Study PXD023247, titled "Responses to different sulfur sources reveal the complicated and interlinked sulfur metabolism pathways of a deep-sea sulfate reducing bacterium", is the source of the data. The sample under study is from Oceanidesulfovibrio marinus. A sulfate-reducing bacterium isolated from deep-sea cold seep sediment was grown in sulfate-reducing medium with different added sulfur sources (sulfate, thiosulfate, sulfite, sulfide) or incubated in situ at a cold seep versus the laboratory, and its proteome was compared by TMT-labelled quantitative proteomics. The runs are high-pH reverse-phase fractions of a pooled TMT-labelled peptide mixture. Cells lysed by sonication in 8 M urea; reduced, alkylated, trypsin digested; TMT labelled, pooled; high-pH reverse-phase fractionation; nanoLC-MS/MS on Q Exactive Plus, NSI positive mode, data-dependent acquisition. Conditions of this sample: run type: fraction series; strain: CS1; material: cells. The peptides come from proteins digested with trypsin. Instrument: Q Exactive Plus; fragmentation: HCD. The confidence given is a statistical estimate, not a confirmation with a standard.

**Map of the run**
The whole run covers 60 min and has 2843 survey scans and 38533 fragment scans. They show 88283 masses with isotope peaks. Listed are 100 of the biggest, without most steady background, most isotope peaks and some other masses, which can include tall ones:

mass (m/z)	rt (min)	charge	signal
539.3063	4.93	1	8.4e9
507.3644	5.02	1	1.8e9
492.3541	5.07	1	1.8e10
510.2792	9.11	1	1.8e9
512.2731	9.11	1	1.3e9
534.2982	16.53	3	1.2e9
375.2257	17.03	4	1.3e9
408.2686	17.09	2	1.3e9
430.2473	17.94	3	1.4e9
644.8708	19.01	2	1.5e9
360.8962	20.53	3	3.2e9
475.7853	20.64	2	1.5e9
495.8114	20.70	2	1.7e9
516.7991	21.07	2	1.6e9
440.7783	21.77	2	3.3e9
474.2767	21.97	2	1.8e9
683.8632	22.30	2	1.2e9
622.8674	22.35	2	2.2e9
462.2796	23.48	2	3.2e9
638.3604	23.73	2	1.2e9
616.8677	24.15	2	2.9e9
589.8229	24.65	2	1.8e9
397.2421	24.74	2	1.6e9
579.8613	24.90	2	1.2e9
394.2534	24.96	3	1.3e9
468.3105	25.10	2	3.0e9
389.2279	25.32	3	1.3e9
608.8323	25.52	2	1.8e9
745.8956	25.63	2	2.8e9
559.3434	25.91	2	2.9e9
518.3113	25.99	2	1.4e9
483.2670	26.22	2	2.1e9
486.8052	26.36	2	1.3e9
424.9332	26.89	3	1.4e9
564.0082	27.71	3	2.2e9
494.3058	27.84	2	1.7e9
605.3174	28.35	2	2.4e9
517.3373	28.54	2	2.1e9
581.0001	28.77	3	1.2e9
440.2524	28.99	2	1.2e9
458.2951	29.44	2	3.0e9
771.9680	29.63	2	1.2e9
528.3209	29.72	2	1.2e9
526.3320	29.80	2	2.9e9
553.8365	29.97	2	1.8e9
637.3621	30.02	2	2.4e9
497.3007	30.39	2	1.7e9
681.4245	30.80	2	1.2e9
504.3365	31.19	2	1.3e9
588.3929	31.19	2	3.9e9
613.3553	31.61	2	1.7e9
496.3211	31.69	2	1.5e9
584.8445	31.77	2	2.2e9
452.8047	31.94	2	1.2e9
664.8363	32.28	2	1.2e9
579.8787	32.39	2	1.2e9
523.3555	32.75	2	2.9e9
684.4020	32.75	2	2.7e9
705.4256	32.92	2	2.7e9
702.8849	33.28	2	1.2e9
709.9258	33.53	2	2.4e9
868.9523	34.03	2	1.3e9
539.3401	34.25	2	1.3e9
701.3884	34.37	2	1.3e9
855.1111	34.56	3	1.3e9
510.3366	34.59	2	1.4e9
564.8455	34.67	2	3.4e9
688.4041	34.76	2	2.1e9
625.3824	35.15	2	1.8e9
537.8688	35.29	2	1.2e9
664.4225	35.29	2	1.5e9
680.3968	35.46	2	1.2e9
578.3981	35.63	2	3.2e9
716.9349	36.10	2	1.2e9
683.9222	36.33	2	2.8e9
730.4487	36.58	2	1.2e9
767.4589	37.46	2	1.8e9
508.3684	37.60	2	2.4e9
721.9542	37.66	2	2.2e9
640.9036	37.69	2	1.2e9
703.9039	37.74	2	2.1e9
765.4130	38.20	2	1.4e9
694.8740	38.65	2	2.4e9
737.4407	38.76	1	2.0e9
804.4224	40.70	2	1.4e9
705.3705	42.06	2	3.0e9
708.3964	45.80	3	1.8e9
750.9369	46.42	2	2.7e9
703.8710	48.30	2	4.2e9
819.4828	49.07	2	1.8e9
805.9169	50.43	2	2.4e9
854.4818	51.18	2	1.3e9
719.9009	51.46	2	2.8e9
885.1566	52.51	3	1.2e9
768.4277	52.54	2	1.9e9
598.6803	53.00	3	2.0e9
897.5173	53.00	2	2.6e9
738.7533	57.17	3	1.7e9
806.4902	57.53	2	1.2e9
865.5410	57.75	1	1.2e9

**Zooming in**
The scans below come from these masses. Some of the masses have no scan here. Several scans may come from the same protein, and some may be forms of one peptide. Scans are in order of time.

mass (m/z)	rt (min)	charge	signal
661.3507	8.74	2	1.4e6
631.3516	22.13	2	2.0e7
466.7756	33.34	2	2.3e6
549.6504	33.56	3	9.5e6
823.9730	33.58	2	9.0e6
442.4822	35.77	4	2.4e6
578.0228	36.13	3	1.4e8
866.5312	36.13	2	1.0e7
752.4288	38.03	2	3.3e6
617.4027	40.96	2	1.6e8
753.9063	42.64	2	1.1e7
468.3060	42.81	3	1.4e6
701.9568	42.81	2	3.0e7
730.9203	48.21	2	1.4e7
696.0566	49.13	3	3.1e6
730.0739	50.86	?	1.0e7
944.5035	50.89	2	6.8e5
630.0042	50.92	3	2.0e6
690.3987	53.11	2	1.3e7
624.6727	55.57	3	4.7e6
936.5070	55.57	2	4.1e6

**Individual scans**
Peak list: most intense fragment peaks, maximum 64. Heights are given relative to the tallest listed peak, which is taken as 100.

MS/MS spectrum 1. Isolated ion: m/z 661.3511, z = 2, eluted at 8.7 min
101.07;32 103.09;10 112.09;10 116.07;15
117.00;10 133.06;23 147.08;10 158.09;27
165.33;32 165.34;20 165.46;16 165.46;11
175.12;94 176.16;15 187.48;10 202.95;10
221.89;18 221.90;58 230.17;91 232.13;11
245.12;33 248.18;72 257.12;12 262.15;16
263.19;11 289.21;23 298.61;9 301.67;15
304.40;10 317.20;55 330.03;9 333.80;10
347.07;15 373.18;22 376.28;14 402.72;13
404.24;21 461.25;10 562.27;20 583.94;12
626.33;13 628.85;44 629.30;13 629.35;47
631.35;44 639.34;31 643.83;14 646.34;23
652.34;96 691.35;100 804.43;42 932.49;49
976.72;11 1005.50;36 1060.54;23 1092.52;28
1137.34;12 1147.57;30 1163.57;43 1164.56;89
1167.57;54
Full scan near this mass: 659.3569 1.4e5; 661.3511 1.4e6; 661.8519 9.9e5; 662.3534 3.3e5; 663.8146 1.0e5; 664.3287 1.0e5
Assigned peaks: imm(Q) = 101.07, imm(R-NH3) = 112.09, y1-NH3 = 158.09, y1 = 175.12, whole tag = 230.17, y2-NH3 = 245.12, internal QQ = 257.12, y2 = 262.15, a1 = 289.21, b1 = 317.20, y3-NH3 = 373.18, b2 = 404.24, b3 = 461.25, y5 = 631.35, precursor-H2O(2+) = 652.34, b5 = 691.35, b6 = 804.43, b7 = 932.49, y9 = 1005.50, b8 = 1060.54, b9 = 1147.57
Best match: (tmt)-SSGTELQQSR 0.99

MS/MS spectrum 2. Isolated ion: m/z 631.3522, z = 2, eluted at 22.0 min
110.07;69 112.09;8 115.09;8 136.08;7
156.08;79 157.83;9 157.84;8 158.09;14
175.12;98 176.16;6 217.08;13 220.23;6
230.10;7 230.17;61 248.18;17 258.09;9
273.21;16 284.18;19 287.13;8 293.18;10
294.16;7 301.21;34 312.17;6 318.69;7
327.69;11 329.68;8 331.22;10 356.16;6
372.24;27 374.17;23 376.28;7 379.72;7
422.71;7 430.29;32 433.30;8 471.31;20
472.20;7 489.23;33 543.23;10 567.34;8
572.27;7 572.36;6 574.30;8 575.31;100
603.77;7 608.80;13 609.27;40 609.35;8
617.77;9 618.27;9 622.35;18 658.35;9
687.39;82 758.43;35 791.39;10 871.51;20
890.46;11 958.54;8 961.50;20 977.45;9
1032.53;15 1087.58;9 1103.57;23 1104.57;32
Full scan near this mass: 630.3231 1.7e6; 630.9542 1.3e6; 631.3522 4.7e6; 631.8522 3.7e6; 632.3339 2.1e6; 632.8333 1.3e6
Assigned peaks: imm(R-NH3) = 112.09, y1-NH3 = 158.09, y1 = 175.12, internal TD = 217.08, whole tag = 230.17, a1 = 273.21, y2-NH3 = 287.13, b1 = 301.21, b2 = 372.24, y3-NH3 = 374.17, b3 = 471.31, b4 = 572.36, y5 = 575.31, precursor-H2O(2+) = 622.35, b5 = 687.39, b6 = 758.43, y7 = 791.39, b7 = 871.51, y8 = 890.46, b8 = 958.54, y9 = 961.50, b9 = 1087.58
Best match: (tmt)-AAVTDAISER 0.99

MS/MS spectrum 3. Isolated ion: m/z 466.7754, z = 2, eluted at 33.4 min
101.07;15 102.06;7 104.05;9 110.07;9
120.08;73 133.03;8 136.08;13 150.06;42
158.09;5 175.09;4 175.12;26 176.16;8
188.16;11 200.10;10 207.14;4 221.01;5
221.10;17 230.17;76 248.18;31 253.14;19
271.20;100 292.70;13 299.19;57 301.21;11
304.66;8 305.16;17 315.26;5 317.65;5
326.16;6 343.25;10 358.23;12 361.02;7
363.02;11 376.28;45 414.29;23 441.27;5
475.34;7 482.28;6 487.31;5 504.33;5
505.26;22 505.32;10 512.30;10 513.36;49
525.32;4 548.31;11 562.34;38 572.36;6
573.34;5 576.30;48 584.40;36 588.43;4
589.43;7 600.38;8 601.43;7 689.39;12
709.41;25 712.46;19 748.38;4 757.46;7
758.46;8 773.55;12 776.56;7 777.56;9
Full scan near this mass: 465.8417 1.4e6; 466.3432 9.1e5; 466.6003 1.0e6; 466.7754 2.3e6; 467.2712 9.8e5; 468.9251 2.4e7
Assigned peaks: imm(Q) = 101.07, imm(M) = 104.05, y1 = 150.06, y2 = 221.10, whole tag = 230.17, b1 = 301.21, b2 = 414.29, b3 = 513.36, b4 = 584.40, b5 = 712.46
Best match: (tmt)-AIVAQAM 0.99

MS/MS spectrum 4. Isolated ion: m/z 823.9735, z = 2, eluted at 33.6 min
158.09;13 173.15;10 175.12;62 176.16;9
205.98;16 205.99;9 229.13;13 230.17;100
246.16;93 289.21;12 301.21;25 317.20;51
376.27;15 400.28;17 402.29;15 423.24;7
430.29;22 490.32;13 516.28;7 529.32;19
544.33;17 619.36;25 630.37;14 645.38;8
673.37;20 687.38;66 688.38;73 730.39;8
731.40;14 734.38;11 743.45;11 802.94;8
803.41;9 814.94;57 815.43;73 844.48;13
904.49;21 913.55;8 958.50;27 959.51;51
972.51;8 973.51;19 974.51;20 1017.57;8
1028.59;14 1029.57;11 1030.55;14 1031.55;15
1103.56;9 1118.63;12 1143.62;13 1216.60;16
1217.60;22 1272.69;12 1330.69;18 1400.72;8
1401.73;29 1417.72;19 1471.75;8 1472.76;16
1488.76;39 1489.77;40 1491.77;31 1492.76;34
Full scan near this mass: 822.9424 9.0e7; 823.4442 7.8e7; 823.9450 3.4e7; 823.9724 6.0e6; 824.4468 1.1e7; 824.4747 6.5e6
Assigned peaks: whole tag = 230.17, b1 = 301.21, y1 = 376.27, b2 = 400.28, y2 = 490.32, b3 = 529.32, y3 = 619.36, b4 = 630.37, y4 = 734.38, b5 = 743.45, y6 = 904.49, b7 = 913.55, y7 = 1017.57, b8 = 1028.59, y8 = 1118.63
Best match: (tmt)-AVETLGLDENK(tmt) 0.90

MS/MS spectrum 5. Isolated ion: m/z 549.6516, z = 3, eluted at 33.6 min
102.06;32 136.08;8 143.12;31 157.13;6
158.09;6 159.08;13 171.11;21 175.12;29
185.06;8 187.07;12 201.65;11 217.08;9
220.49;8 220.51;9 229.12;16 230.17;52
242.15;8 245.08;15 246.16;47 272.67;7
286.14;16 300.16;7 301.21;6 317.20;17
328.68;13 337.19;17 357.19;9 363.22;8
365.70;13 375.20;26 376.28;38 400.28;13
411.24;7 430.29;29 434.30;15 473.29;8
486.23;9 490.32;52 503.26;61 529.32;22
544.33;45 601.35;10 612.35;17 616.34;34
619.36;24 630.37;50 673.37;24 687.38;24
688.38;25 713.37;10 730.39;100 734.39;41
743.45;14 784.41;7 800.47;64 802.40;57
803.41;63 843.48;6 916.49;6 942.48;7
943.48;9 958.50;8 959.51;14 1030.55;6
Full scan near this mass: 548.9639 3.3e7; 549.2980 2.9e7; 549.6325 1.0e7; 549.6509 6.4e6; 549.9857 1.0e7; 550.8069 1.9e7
The same neutral mass as scan 4, at another charge and at about the same time. Shared peaks include that scan's b2, b3, b4, b5, y1, y2, y3 and y4.
Assigned peaks: imm(E) = 102.06, whole tag = 230.17, internal GLD = 286.14, b1 = 301.21, y1 = 376.28, b2 = 400.28, y2-NH3 = 473.29, y2 = 490.32, b3 = 529.32, y3-H2O = 601.35, b4-H2O = 612.35, y3 = 619.36, b4 = 630.37, y4 = 734.39, b5 = 743.45, b6 = 800.47
Best match: (tmt)-AVETLGLDENK(tmt) 0.99

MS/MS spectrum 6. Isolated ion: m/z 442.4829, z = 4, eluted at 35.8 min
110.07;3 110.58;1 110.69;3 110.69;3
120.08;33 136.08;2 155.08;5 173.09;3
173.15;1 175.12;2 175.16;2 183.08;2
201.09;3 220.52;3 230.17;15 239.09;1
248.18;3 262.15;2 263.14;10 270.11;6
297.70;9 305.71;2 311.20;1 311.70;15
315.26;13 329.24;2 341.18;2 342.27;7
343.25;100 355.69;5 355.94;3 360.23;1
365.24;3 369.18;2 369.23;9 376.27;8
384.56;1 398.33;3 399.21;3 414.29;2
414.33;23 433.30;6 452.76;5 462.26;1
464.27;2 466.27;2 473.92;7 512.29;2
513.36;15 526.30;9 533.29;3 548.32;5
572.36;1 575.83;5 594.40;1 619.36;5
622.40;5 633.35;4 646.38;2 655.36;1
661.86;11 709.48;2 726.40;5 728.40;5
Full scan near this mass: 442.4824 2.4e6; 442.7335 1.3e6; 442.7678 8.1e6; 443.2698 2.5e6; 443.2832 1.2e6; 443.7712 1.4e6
Assigned peaks: no ion series assigned
Best match: none found

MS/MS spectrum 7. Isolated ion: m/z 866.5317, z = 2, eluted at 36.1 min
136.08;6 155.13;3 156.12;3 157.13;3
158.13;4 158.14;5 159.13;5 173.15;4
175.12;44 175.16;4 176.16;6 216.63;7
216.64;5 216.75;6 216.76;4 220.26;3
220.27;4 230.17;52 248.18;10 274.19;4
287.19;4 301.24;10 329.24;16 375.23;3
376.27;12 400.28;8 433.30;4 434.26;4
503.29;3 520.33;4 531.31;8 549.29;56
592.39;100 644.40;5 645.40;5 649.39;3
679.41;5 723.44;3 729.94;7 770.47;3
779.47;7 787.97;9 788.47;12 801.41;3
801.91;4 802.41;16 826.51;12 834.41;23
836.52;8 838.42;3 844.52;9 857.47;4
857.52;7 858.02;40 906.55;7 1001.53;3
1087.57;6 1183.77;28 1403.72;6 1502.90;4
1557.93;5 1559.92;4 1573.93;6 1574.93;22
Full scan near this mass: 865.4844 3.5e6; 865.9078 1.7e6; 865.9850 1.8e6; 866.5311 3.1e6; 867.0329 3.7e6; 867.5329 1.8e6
Assigned peaks: y1 = 175.12, whole tag = 230.17, y2 = 274.19, b1 = 287.19, y3 = 375.23, b2 = 434.26, y4 = 503.29, b3 = 549.29, y8(2+) = 592.39, b8(2+) = 679.41, y10(2+) = 723.44, b9(2+) = 729.94, b10-H2O(2+) = 770.47, b10(2+) = 779.47, y7 = 826.51, precursor-H2O(2+) = 857.52, precursor-NH3(2+) = 858.02, b4 = 906.55, y8 = 1183.77, b10 = 1557.93
Best match: (tmt)-GFDK(tmt)PLLQTVR 0.99

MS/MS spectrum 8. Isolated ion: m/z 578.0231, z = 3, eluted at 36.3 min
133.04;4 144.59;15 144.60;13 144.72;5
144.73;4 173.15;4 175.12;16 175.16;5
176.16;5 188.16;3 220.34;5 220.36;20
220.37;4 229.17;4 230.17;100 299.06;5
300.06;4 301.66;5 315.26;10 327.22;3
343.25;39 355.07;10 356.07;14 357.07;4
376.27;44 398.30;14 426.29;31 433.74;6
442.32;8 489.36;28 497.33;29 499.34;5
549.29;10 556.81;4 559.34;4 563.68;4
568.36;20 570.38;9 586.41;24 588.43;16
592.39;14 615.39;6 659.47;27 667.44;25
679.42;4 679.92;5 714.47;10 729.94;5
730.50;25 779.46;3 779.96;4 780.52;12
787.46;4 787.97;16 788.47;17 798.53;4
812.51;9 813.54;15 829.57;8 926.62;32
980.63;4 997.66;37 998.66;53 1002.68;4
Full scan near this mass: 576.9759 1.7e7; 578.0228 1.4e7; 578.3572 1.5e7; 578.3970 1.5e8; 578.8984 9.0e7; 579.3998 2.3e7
The same neutral mass as scan 7, in a different charge state and at about the same time. The peaks in common include scan 7's b3, b8(2+), b9(2+), b10(2+), y1 and y8(2+).
Assigned peaks: y1 = 175.12, whole tag = 230.17, b3 = 549.29, y8(2+) = 592.39, b7(2+) = 615.39, b8(2+) = 679.42, b8(2+) isotope = 679.92, b9(2+) = 729.94, b10(2+) = 779.46, b10(2+) isotope = 779.96
Best match: (tmt)-GFDK(tmt)PLLQTVR 0.90
Looks chimeric with: (tmt)-IVGAPLK(tmt) (2+), giving y1 = 376.27, b2 = 442.32, y2 = 489.36, b3 = 499.34, b4 = 570.38, y3 = 586.41, b5 = 667.44, y5 = 714.47, b6 = 780.52, y6 = 813.54

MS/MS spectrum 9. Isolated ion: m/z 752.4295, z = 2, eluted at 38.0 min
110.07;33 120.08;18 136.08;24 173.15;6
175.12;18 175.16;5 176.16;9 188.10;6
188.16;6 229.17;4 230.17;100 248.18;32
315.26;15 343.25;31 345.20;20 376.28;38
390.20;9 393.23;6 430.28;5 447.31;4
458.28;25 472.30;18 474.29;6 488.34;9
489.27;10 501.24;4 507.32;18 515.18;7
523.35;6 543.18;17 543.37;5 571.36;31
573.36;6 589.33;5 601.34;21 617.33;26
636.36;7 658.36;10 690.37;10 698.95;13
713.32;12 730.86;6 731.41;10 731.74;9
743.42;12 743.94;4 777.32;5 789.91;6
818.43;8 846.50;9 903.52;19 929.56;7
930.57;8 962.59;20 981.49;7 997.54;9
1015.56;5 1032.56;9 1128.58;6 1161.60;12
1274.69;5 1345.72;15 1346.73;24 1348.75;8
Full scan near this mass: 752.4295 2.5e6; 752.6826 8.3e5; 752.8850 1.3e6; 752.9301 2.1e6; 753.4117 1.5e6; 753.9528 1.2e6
Assigned peaks: whole tag = 230.17, a1 = 315.26, b1 = 343.25, y1 = 376.28, b2 = 472.30, y2 = 507.32, b3 = 601.34, y3 = 636.36, b4 = 658.36, precursor-H2O(2+) = 743.42, y5 = 846.50, y6 = 903.52, b7 = 997.54, y7 = 1032.56, b8 = 1128.58, y8 = 1161.60
Best match: (tmt)-IEEGPLEMK(tmt) 0.99

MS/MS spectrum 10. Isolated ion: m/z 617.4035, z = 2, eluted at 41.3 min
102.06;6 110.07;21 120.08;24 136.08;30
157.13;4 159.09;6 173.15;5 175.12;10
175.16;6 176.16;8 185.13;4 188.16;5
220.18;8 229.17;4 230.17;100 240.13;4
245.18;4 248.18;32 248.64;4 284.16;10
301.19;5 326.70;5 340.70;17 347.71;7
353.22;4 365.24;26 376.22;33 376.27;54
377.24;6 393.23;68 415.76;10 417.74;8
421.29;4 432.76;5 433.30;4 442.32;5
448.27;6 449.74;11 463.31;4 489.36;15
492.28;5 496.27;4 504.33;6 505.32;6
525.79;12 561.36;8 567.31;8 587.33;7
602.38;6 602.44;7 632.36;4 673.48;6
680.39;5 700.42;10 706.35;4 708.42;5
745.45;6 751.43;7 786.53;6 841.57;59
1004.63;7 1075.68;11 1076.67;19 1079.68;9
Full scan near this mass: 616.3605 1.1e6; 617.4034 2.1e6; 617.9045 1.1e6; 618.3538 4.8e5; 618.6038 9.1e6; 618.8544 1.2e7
Assigned peaks: imm(Y) = 136.08, whole tag = 230.17, internal PAA = 240.13, internal PAAL = 353.22, a1 = 365.24, y1 = 376.27, b1 = 393.23, y6(2+) = 421.29, y2 = 489.36, y3 = 602.44, b4 = 632.36, y4 = 673.48, b5 = 745.45, y6 = 841.57
Best match: (tmt)-YPAALLK(tmt) 0.65

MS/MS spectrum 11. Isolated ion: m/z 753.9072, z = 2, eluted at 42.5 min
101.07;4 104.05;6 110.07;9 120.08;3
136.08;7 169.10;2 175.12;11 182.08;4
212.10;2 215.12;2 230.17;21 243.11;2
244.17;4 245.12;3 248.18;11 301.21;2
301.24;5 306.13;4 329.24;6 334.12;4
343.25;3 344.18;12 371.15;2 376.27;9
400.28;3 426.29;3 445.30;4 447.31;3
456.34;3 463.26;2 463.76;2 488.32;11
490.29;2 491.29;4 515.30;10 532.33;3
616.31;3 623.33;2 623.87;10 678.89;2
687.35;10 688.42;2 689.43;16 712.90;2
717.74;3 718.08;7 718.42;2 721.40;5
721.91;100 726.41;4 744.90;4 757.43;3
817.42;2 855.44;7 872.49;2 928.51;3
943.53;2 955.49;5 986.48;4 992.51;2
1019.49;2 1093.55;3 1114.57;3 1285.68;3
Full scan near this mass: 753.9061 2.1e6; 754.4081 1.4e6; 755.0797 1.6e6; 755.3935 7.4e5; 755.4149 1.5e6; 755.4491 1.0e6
Assigned peaks: imm(M) = 104.05, y1 = 175.12, whole tag = 230.17, y2-NH3 = 245.12, a1 = 301.24, b1 = 329.24, b2 = 400.28, y4 = 488.32, b3 = 515.30, precursor-CH4SO(2+) = 721.91, precursor-H2O(2+) = 744.90, b5 = 757.43, y8-CH4SO = 928.51, b7-CH4SO = 955.49, y8 = 992.51, b7 = 1019.49, b8-H2O = 1114.57
Best match: (tmt)-VADLEM(ox)DLISR 0.99

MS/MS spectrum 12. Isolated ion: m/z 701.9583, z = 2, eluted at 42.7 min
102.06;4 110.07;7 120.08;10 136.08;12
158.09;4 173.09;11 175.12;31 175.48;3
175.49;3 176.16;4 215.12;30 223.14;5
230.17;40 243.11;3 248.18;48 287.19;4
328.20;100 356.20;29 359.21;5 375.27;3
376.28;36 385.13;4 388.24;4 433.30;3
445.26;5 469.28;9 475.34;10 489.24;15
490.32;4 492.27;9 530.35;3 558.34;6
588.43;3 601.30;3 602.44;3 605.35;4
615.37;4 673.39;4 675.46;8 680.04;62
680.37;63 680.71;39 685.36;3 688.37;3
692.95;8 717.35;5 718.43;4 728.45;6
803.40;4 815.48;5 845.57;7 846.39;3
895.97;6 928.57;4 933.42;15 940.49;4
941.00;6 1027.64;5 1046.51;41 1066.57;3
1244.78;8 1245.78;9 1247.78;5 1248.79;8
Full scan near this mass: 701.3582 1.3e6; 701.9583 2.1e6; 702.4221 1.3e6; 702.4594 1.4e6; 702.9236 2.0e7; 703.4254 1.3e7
Assigned peaks: whole tag = 230.17, b1 = 287.19, y1 = 376.28, b2 = 388.24, b3 = 445.26, y2 = 475.34, a4 = 530.35, b4 = 558.34, y3 = 588.43, b5 = 615.37, y4 = 675.46, precursor-H2O(2+) = 692.95, b6 = 728.45, b7 = 815.48, y6 = 845.57, b8 = 928.57, b9 = 1027.64
Best match: (tmt)-GTGLGLSIVK(tmt) 0.90

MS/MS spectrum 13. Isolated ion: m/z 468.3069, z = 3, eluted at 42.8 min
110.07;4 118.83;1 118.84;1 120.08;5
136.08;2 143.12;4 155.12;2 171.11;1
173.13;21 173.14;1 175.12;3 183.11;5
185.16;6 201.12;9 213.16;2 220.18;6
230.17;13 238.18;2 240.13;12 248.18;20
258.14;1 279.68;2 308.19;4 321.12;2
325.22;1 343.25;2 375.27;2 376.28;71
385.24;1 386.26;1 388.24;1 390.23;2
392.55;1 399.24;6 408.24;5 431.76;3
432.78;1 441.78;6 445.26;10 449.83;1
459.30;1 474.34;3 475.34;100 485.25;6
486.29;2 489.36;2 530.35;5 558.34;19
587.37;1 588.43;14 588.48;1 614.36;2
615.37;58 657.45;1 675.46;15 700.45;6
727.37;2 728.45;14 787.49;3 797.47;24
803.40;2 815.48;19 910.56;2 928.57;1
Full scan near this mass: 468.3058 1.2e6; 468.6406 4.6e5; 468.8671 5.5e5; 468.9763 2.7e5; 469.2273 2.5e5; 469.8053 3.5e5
The same neutral mass as scan 12, at another charge and at about the same time. The peaks in common include scan 12's b5, b6, b7, b8, y1, y2, y3 and y4.
Assigned peaks: internal GL-CO = 143.12, internal GL = 171.11, internal LS-CO = 173.13, internal LS-H2O = 183.11, internal IV-CO = 185.16, internal LS = 201.12, internal IV = 213.16, whole tag = 230.17, y2(2+) = 238.18, internal GLS-H2O = 240.13, internal GLS = 258.14, y1 = 376.28, y5-NH3(2+) = 386.26, b2 = 388.24, b3 = 445.26, y2 = 475.34, a4 = 530.35, b4 = 558.34, a5 = 587.37, y3 = 588.43, b5 = 615.37, y4-H2O = 657.45, y4 = 675.46, a6 = 700.45, b6 = 728.45, a7 = 787.49, b7-H2O = 797.47, b7 = 815.48, b8-H2O = 910.56, b8 = 928.57
Best match: (tmt)-GTGLGLSIVK(tmt) 0.99

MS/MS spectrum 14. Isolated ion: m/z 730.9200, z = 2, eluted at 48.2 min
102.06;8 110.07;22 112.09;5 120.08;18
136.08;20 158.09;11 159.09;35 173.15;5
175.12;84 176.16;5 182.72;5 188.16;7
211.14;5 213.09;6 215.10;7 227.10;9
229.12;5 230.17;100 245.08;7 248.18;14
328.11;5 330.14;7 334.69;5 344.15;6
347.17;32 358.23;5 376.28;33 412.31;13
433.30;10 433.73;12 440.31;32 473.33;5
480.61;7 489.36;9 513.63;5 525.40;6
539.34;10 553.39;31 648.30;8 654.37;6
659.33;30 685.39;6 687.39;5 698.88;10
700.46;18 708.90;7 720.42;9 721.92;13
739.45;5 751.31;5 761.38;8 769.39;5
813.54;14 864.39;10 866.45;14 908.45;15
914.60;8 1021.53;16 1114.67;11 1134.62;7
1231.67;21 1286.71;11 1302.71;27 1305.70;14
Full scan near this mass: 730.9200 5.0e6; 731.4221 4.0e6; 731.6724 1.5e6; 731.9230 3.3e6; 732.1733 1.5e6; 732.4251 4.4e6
Assigned peaks: imm(E) = 102.06, imm(R-NH3) = 112.09, imm(F) = 120.08, y1-NH3 = 158.09, y1 = 175.12, whole tag = 230.17, y3-NH3 = 330.14, y3 = 347.17, a2 = 412.31, b2 = 440.31, a3 = 525.40, b3 = 553.39, y6 = 648.30, b4 = 700.46, precursor-H2O(2+) = 721.92, y7 = 761.38, b5 = 813.54, y8 = 908.45, b6 = 914.60, y9 = 1021.53, b8 = 1114.67, y10 = 1134.62, b10 = 1286.71
Best match: (tmt)-PIIFITAEGDR 0.99

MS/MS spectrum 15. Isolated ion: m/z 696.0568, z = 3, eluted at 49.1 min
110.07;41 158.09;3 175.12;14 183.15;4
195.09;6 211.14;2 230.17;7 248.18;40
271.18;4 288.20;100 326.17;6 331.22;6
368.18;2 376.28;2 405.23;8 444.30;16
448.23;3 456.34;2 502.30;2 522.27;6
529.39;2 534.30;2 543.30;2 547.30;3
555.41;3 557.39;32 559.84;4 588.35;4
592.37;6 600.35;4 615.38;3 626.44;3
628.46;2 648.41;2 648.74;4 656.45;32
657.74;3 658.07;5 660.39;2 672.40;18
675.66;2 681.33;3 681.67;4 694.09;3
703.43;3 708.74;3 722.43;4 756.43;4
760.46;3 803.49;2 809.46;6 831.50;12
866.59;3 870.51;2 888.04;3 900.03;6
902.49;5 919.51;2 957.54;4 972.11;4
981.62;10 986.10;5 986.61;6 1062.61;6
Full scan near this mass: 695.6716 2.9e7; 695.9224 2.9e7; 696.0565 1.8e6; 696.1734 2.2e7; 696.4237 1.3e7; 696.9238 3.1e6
Assigned peaks: y1-NH3 = 158.09, y1 = 175.12, whole tag = 230.17, y3 = 448.23, b2 = 456.34, y4 = 547.30, b3 = 555.41, b4 = 626.44, y5 = 660.39, b6 = 870.51, y7 = 902.49
Best match: (tmt)-ILVAEDNTVNQLVLC(cam)R 0.90

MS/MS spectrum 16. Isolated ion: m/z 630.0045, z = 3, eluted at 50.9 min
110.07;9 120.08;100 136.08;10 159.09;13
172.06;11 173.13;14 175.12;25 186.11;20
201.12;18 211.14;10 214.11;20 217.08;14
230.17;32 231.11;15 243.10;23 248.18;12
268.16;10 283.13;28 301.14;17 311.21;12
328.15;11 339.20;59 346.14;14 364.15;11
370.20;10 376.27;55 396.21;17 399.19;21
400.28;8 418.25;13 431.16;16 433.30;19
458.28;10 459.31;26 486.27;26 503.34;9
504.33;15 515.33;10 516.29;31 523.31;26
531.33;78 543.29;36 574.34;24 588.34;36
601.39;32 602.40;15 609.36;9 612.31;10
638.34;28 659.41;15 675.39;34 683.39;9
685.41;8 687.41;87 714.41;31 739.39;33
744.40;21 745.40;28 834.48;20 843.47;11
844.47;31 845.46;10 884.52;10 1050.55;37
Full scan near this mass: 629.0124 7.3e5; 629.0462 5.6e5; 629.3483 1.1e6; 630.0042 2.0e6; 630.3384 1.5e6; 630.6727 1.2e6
Assigned peaks: imm(F) = 120.08, whole tag = 230.17, internal FTD-H2O = 346.14, internal FTD = 364.15, y4(2+) = 370.20, y1 = 376.27, b2 = 400.28, y2-CH4SO = 459.31, y2 = 523.31, y3-CH4SO = 574.34, b4 = 588.34, y3 = 638.34, a5 = 659.41, y4-CH4SO = 675.39, b5 = 687.41, y4 = 739.39, b6 = 834.48, b8 = 1050.55
Best match: (tmt)-GIMGVFTDVTDM(ox)K(tmt) 0.99

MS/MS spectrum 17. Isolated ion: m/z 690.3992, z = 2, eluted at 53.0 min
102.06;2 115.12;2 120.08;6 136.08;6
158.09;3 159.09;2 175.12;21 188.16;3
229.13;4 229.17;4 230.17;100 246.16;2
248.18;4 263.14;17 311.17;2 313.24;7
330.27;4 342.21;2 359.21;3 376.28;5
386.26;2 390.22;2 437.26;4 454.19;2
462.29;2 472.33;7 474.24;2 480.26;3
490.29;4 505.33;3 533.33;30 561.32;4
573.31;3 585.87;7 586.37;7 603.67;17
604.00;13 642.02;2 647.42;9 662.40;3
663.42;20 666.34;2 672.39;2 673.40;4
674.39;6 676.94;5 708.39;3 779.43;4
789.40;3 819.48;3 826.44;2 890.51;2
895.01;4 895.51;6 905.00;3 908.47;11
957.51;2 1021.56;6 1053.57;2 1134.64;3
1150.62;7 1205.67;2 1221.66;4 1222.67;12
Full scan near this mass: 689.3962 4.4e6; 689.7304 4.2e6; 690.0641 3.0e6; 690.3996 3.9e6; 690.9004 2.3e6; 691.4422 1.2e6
Assigned peaks: imm(E) = 102.06, imm(F) = 120.08, imm(Y) = 136.08, y1-NH3 = 158.09, y1 = 175.12, y2-NH3 = 229.13, whole tag = 230.17, y2 = 246.16, y3-NH3 = 342.21, a2 = 462.29, y4 = 472.33, b2 = 490.29, a3 = 533.33, b3 = 561.32, b4 = 708.39, b5 = 779.43, y7 = 819.48, y8 = 890.51, b6 = 908.47, b7 = 1021.56, y9 = 1053.57, b8 = 1134.64, b9 = 1205.67
Best match: (tmt)-PYAFAELLAR 0.99

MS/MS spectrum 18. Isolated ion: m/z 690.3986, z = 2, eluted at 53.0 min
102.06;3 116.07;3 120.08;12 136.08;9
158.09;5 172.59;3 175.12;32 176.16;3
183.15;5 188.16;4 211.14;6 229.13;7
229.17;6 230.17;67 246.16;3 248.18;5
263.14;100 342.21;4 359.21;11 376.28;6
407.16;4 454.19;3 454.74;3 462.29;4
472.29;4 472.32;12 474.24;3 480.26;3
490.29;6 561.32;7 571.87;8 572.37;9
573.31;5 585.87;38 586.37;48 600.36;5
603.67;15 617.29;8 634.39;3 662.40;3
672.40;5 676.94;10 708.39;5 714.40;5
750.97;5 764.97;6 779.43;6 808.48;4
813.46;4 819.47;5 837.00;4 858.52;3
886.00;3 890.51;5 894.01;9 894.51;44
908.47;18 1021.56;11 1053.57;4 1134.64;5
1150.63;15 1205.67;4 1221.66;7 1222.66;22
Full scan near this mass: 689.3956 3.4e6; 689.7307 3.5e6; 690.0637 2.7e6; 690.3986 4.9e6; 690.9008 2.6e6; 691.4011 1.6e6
Same precursor as scan 17 and at about the same time. Shared peaks include that scan's b8, b9, y1, y2, y4, y7, y8 and y9.
Assigned peaks: imm(E) = 102.06, imm(F) = 120.08, imm(Y) = 136.08, y1-NH3 = 158.09, y1 = 175.12, y2-NH3 = 229.13, whole tag = 230.17, y2 = 246.16, y3-NH3 = 342.21, a2 = 462.29, y4 = 472.32, b2 = 490.29, b3 = 561.32, y6 = 672.40, b4 = 708.39, b5 = 779.43, y7 = 819.47, y8 = 890.51, b6 = 908.47, b7 = 1021.56, y9 = 1053.57, b8 = 1134.64, b9 = 1205.67
Best match: (tmt)-PYAFAELLAR 0.99

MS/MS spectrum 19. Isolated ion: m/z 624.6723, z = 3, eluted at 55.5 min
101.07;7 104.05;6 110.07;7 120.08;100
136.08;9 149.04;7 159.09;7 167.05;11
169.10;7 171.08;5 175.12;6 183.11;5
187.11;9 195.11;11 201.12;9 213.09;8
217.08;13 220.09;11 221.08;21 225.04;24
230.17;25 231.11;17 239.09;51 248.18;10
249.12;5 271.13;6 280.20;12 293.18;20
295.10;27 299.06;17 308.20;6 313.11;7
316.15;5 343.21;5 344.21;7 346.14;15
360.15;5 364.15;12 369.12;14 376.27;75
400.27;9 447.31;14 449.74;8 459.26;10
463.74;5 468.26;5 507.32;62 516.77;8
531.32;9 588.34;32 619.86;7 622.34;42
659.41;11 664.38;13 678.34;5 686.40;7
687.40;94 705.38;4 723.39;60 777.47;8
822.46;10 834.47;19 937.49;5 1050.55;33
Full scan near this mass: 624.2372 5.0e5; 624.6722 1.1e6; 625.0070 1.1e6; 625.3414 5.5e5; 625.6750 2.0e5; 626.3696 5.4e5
Relative to scan 16, the neutral mass is about 16.00 Da lighter. Recurring here: that scan's b2, b4, b5, b6, b8 and y1. Moved by the same mass: scan 16's y2 to 507.32, y3 to 622.34, y4 to 723.39.
Assigned peaks: imm(M) = 104.05, imm(F) = 120.08, internal VT-H2O = 183.11, internal VT = 201.12, internal TD = 217.08, whole tag = 230.17, internal FT-H2O = 231.11, internal FT = 249.12, internal TDV = 316.15, internal FTD-H2O = 346.14, internal FTD = 364.15, y1 = 376.27, b2 = 400.27, y2 = 507.32, b3 = 531.32, b4 = 588.34, y3 = 622.34, a5 = 659.41, b5 = 687.40, y4-H2O = 705.38, y4 = 723.39, y5 = 822.46, b6 = 834.47, y6 = 937.49, b8 = 1050.55
Best match: (tmt)-GIMGVFTDVTDMK(tmt) 0.99

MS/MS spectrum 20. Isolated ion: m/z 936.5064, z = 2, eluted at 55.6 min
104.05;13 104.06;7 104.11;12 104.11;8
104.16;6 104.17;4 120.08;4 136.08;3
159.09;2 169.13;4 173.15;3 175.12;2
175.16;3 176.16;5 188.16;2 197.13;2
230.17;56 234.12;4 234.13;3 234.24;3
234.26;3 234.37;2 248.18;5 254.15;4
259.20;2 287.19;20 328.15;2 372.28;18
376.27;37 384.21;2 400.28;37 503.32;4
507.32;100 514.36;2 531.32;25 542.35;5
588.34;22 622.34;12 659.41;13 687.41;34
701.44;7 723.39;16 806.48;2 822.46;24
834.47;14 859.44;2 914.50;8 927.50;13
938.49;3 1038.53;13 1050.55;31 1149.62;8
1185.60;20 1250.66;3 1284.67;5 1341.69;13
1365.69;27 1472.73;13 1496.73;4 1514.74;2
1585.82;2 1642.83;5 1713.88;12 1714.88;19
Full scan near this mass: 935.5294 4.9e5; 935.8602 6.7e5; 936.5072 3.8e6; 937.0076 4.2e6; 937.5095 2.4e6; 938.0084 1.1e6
The same neutral mass as scan 19, in a different charge state and at about the same time. The peaks in common include scan 19's b5, b6, b8, y1, y2, y3, y4 and y5.
Assigned peaks: imm(M) = 104.05, imm(F) = 120.08, whole tag = 230.17, a1 = 259.20, b1 = 287.19, a2 = 372.28, y1 = 376.27, b2 = 400.28, a3 = 503.32, y2 = 507.32, b3 = 531.32, b4 = 588.34, y3 = 622.34, a5 = 659.41, b5 = 687.41, y4 = 723.39, a6 = 806.48, y5 = 822.46, b6 = 834.47, precursor-H2O(2+) = 927.50, y7 = 1038.53, b8 = 1050.55, b9 = 1149.62, y8 = 1185.60, b10 = 1250.66, y9 = 1284.67, y10 = 1341.69, b11 = 1365.69, y11 = 1472.73, b12 = 1496.73, y12 = 1585.82
Best match: (tmt)-GIMGVFTDVTDMK(tmt) 0.99

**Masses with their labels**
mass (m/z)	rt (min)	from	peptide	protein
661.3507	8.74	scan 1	(tmt)-SSGTELQQSR	Methyl-accepting chemotaxis protein (A0ABX6NDT7)
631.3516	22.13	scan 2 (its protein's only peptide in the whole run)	(tmt)-AAVTDAISER	TetR/AcrR family transcriptional regulator (A0A6P1ZIU5) (rests on one peptide)
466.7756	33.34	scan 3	(tmt)-AIVAQAM	histidine kinase (A0A6P1ZL53)
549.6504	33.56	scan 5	(tmt)-AVETLGLDENK(tmt)	Methyl-accepting chemotaxis protein (A0ABX6NDT7)
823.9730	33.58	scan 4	(tmt)-AVETLGLDENK(tmt)	Methyl-accepting chemotaxis protein (A0ABX6NDT7)
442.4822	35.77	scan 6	unknown	-
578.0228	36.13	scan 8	(tmt)-GFDK(tmt)PLLQTVR	DNA-binding response regulator (A0A6P1ZIN5)
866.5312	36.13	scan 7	(tmt)-GFDK(tmt)PLLQTVR	DNA-binding response regulator (A0A6P1ZIN5)
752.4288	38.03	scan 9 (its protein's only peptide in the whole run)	(tmt)-IEEGPLEMK(tmt)	Mechanosensitive ion channel (A0ABX6NLC2) (rests on one peptide)
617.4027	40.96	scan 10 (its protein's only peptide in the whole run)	(tmt)-YPAALLK(tmt) (uncertain)	ygbF, if the peptide is right (rests on one peptide)
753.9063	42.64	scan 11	(tmt)-VADLEM(ox)DLISR	DNA-binding response regulator (A0A6P1ZIN5)
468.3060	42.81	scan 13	(tmt)-GTGLGLSIVK(tmt)	histidine kinase (A0A6P1ZL53)
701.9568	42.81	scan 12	(tmt)-GTGLGLSIVK(tmt)	histidine kinase (A0A6P1ZL53)
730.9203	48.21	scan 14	(tmt)-PIIFITAEGDR	histidine kinase (A0A6P1ZL53)
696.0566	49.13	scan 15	(tmt)-ILVAEDNTVNQLVLC(cam)R	histidine kinase (A0A6P1ZL53)
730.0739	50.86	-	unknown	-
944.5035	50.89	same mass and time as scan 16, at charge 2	(tmt)-GIMGVFTDVTDM(ox)K(tmt)	histidine kinase (A0A6P1ZL53)
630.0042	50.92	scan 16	(tmt)-GIMGVFTDVTDM(ox)K(tmt)	histidine kinase (A0A6P1ZL53)
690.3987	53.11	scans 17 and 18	(tmt)-PYAFAELLAR	DNA-binding response regulator (A0A6P1ZIN5)
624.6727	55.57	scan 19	(tmt)-GIMGVFTDVTDMK(tmt)	histidine kinase (A0A6P1ZL53)
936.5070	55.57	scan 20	(tmt)-GIMGVFTDVTDMK(tmt)	histidine kinase (A0A6P1ZL53)

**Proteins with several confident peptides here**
- Scans 1, 4 and 5: 2 peptides of Methyl-accepting chemotaxis protein (E8L03_07410, A0ABX6NDT7). These scans cover residues 121-131 and 406-415 of its 662 residues.
- Scans 3, 12, 13, 14, 15, 16, 19 and 20: 5 peptides of histidine kinase (DQK91_03960, A0A6P1ZL53). These scans cover residues 94-111, 255-267, 480-489 and 543-558 of its 665 residues.
- Scans 7, 8, 11, 17 and 18: 3 peptides of DNA-binding response regulator (DQK91_11650, A0A6P1ZIN5). These scans cover residues 102-111, 130-140 and 205-215 of its 225 residues.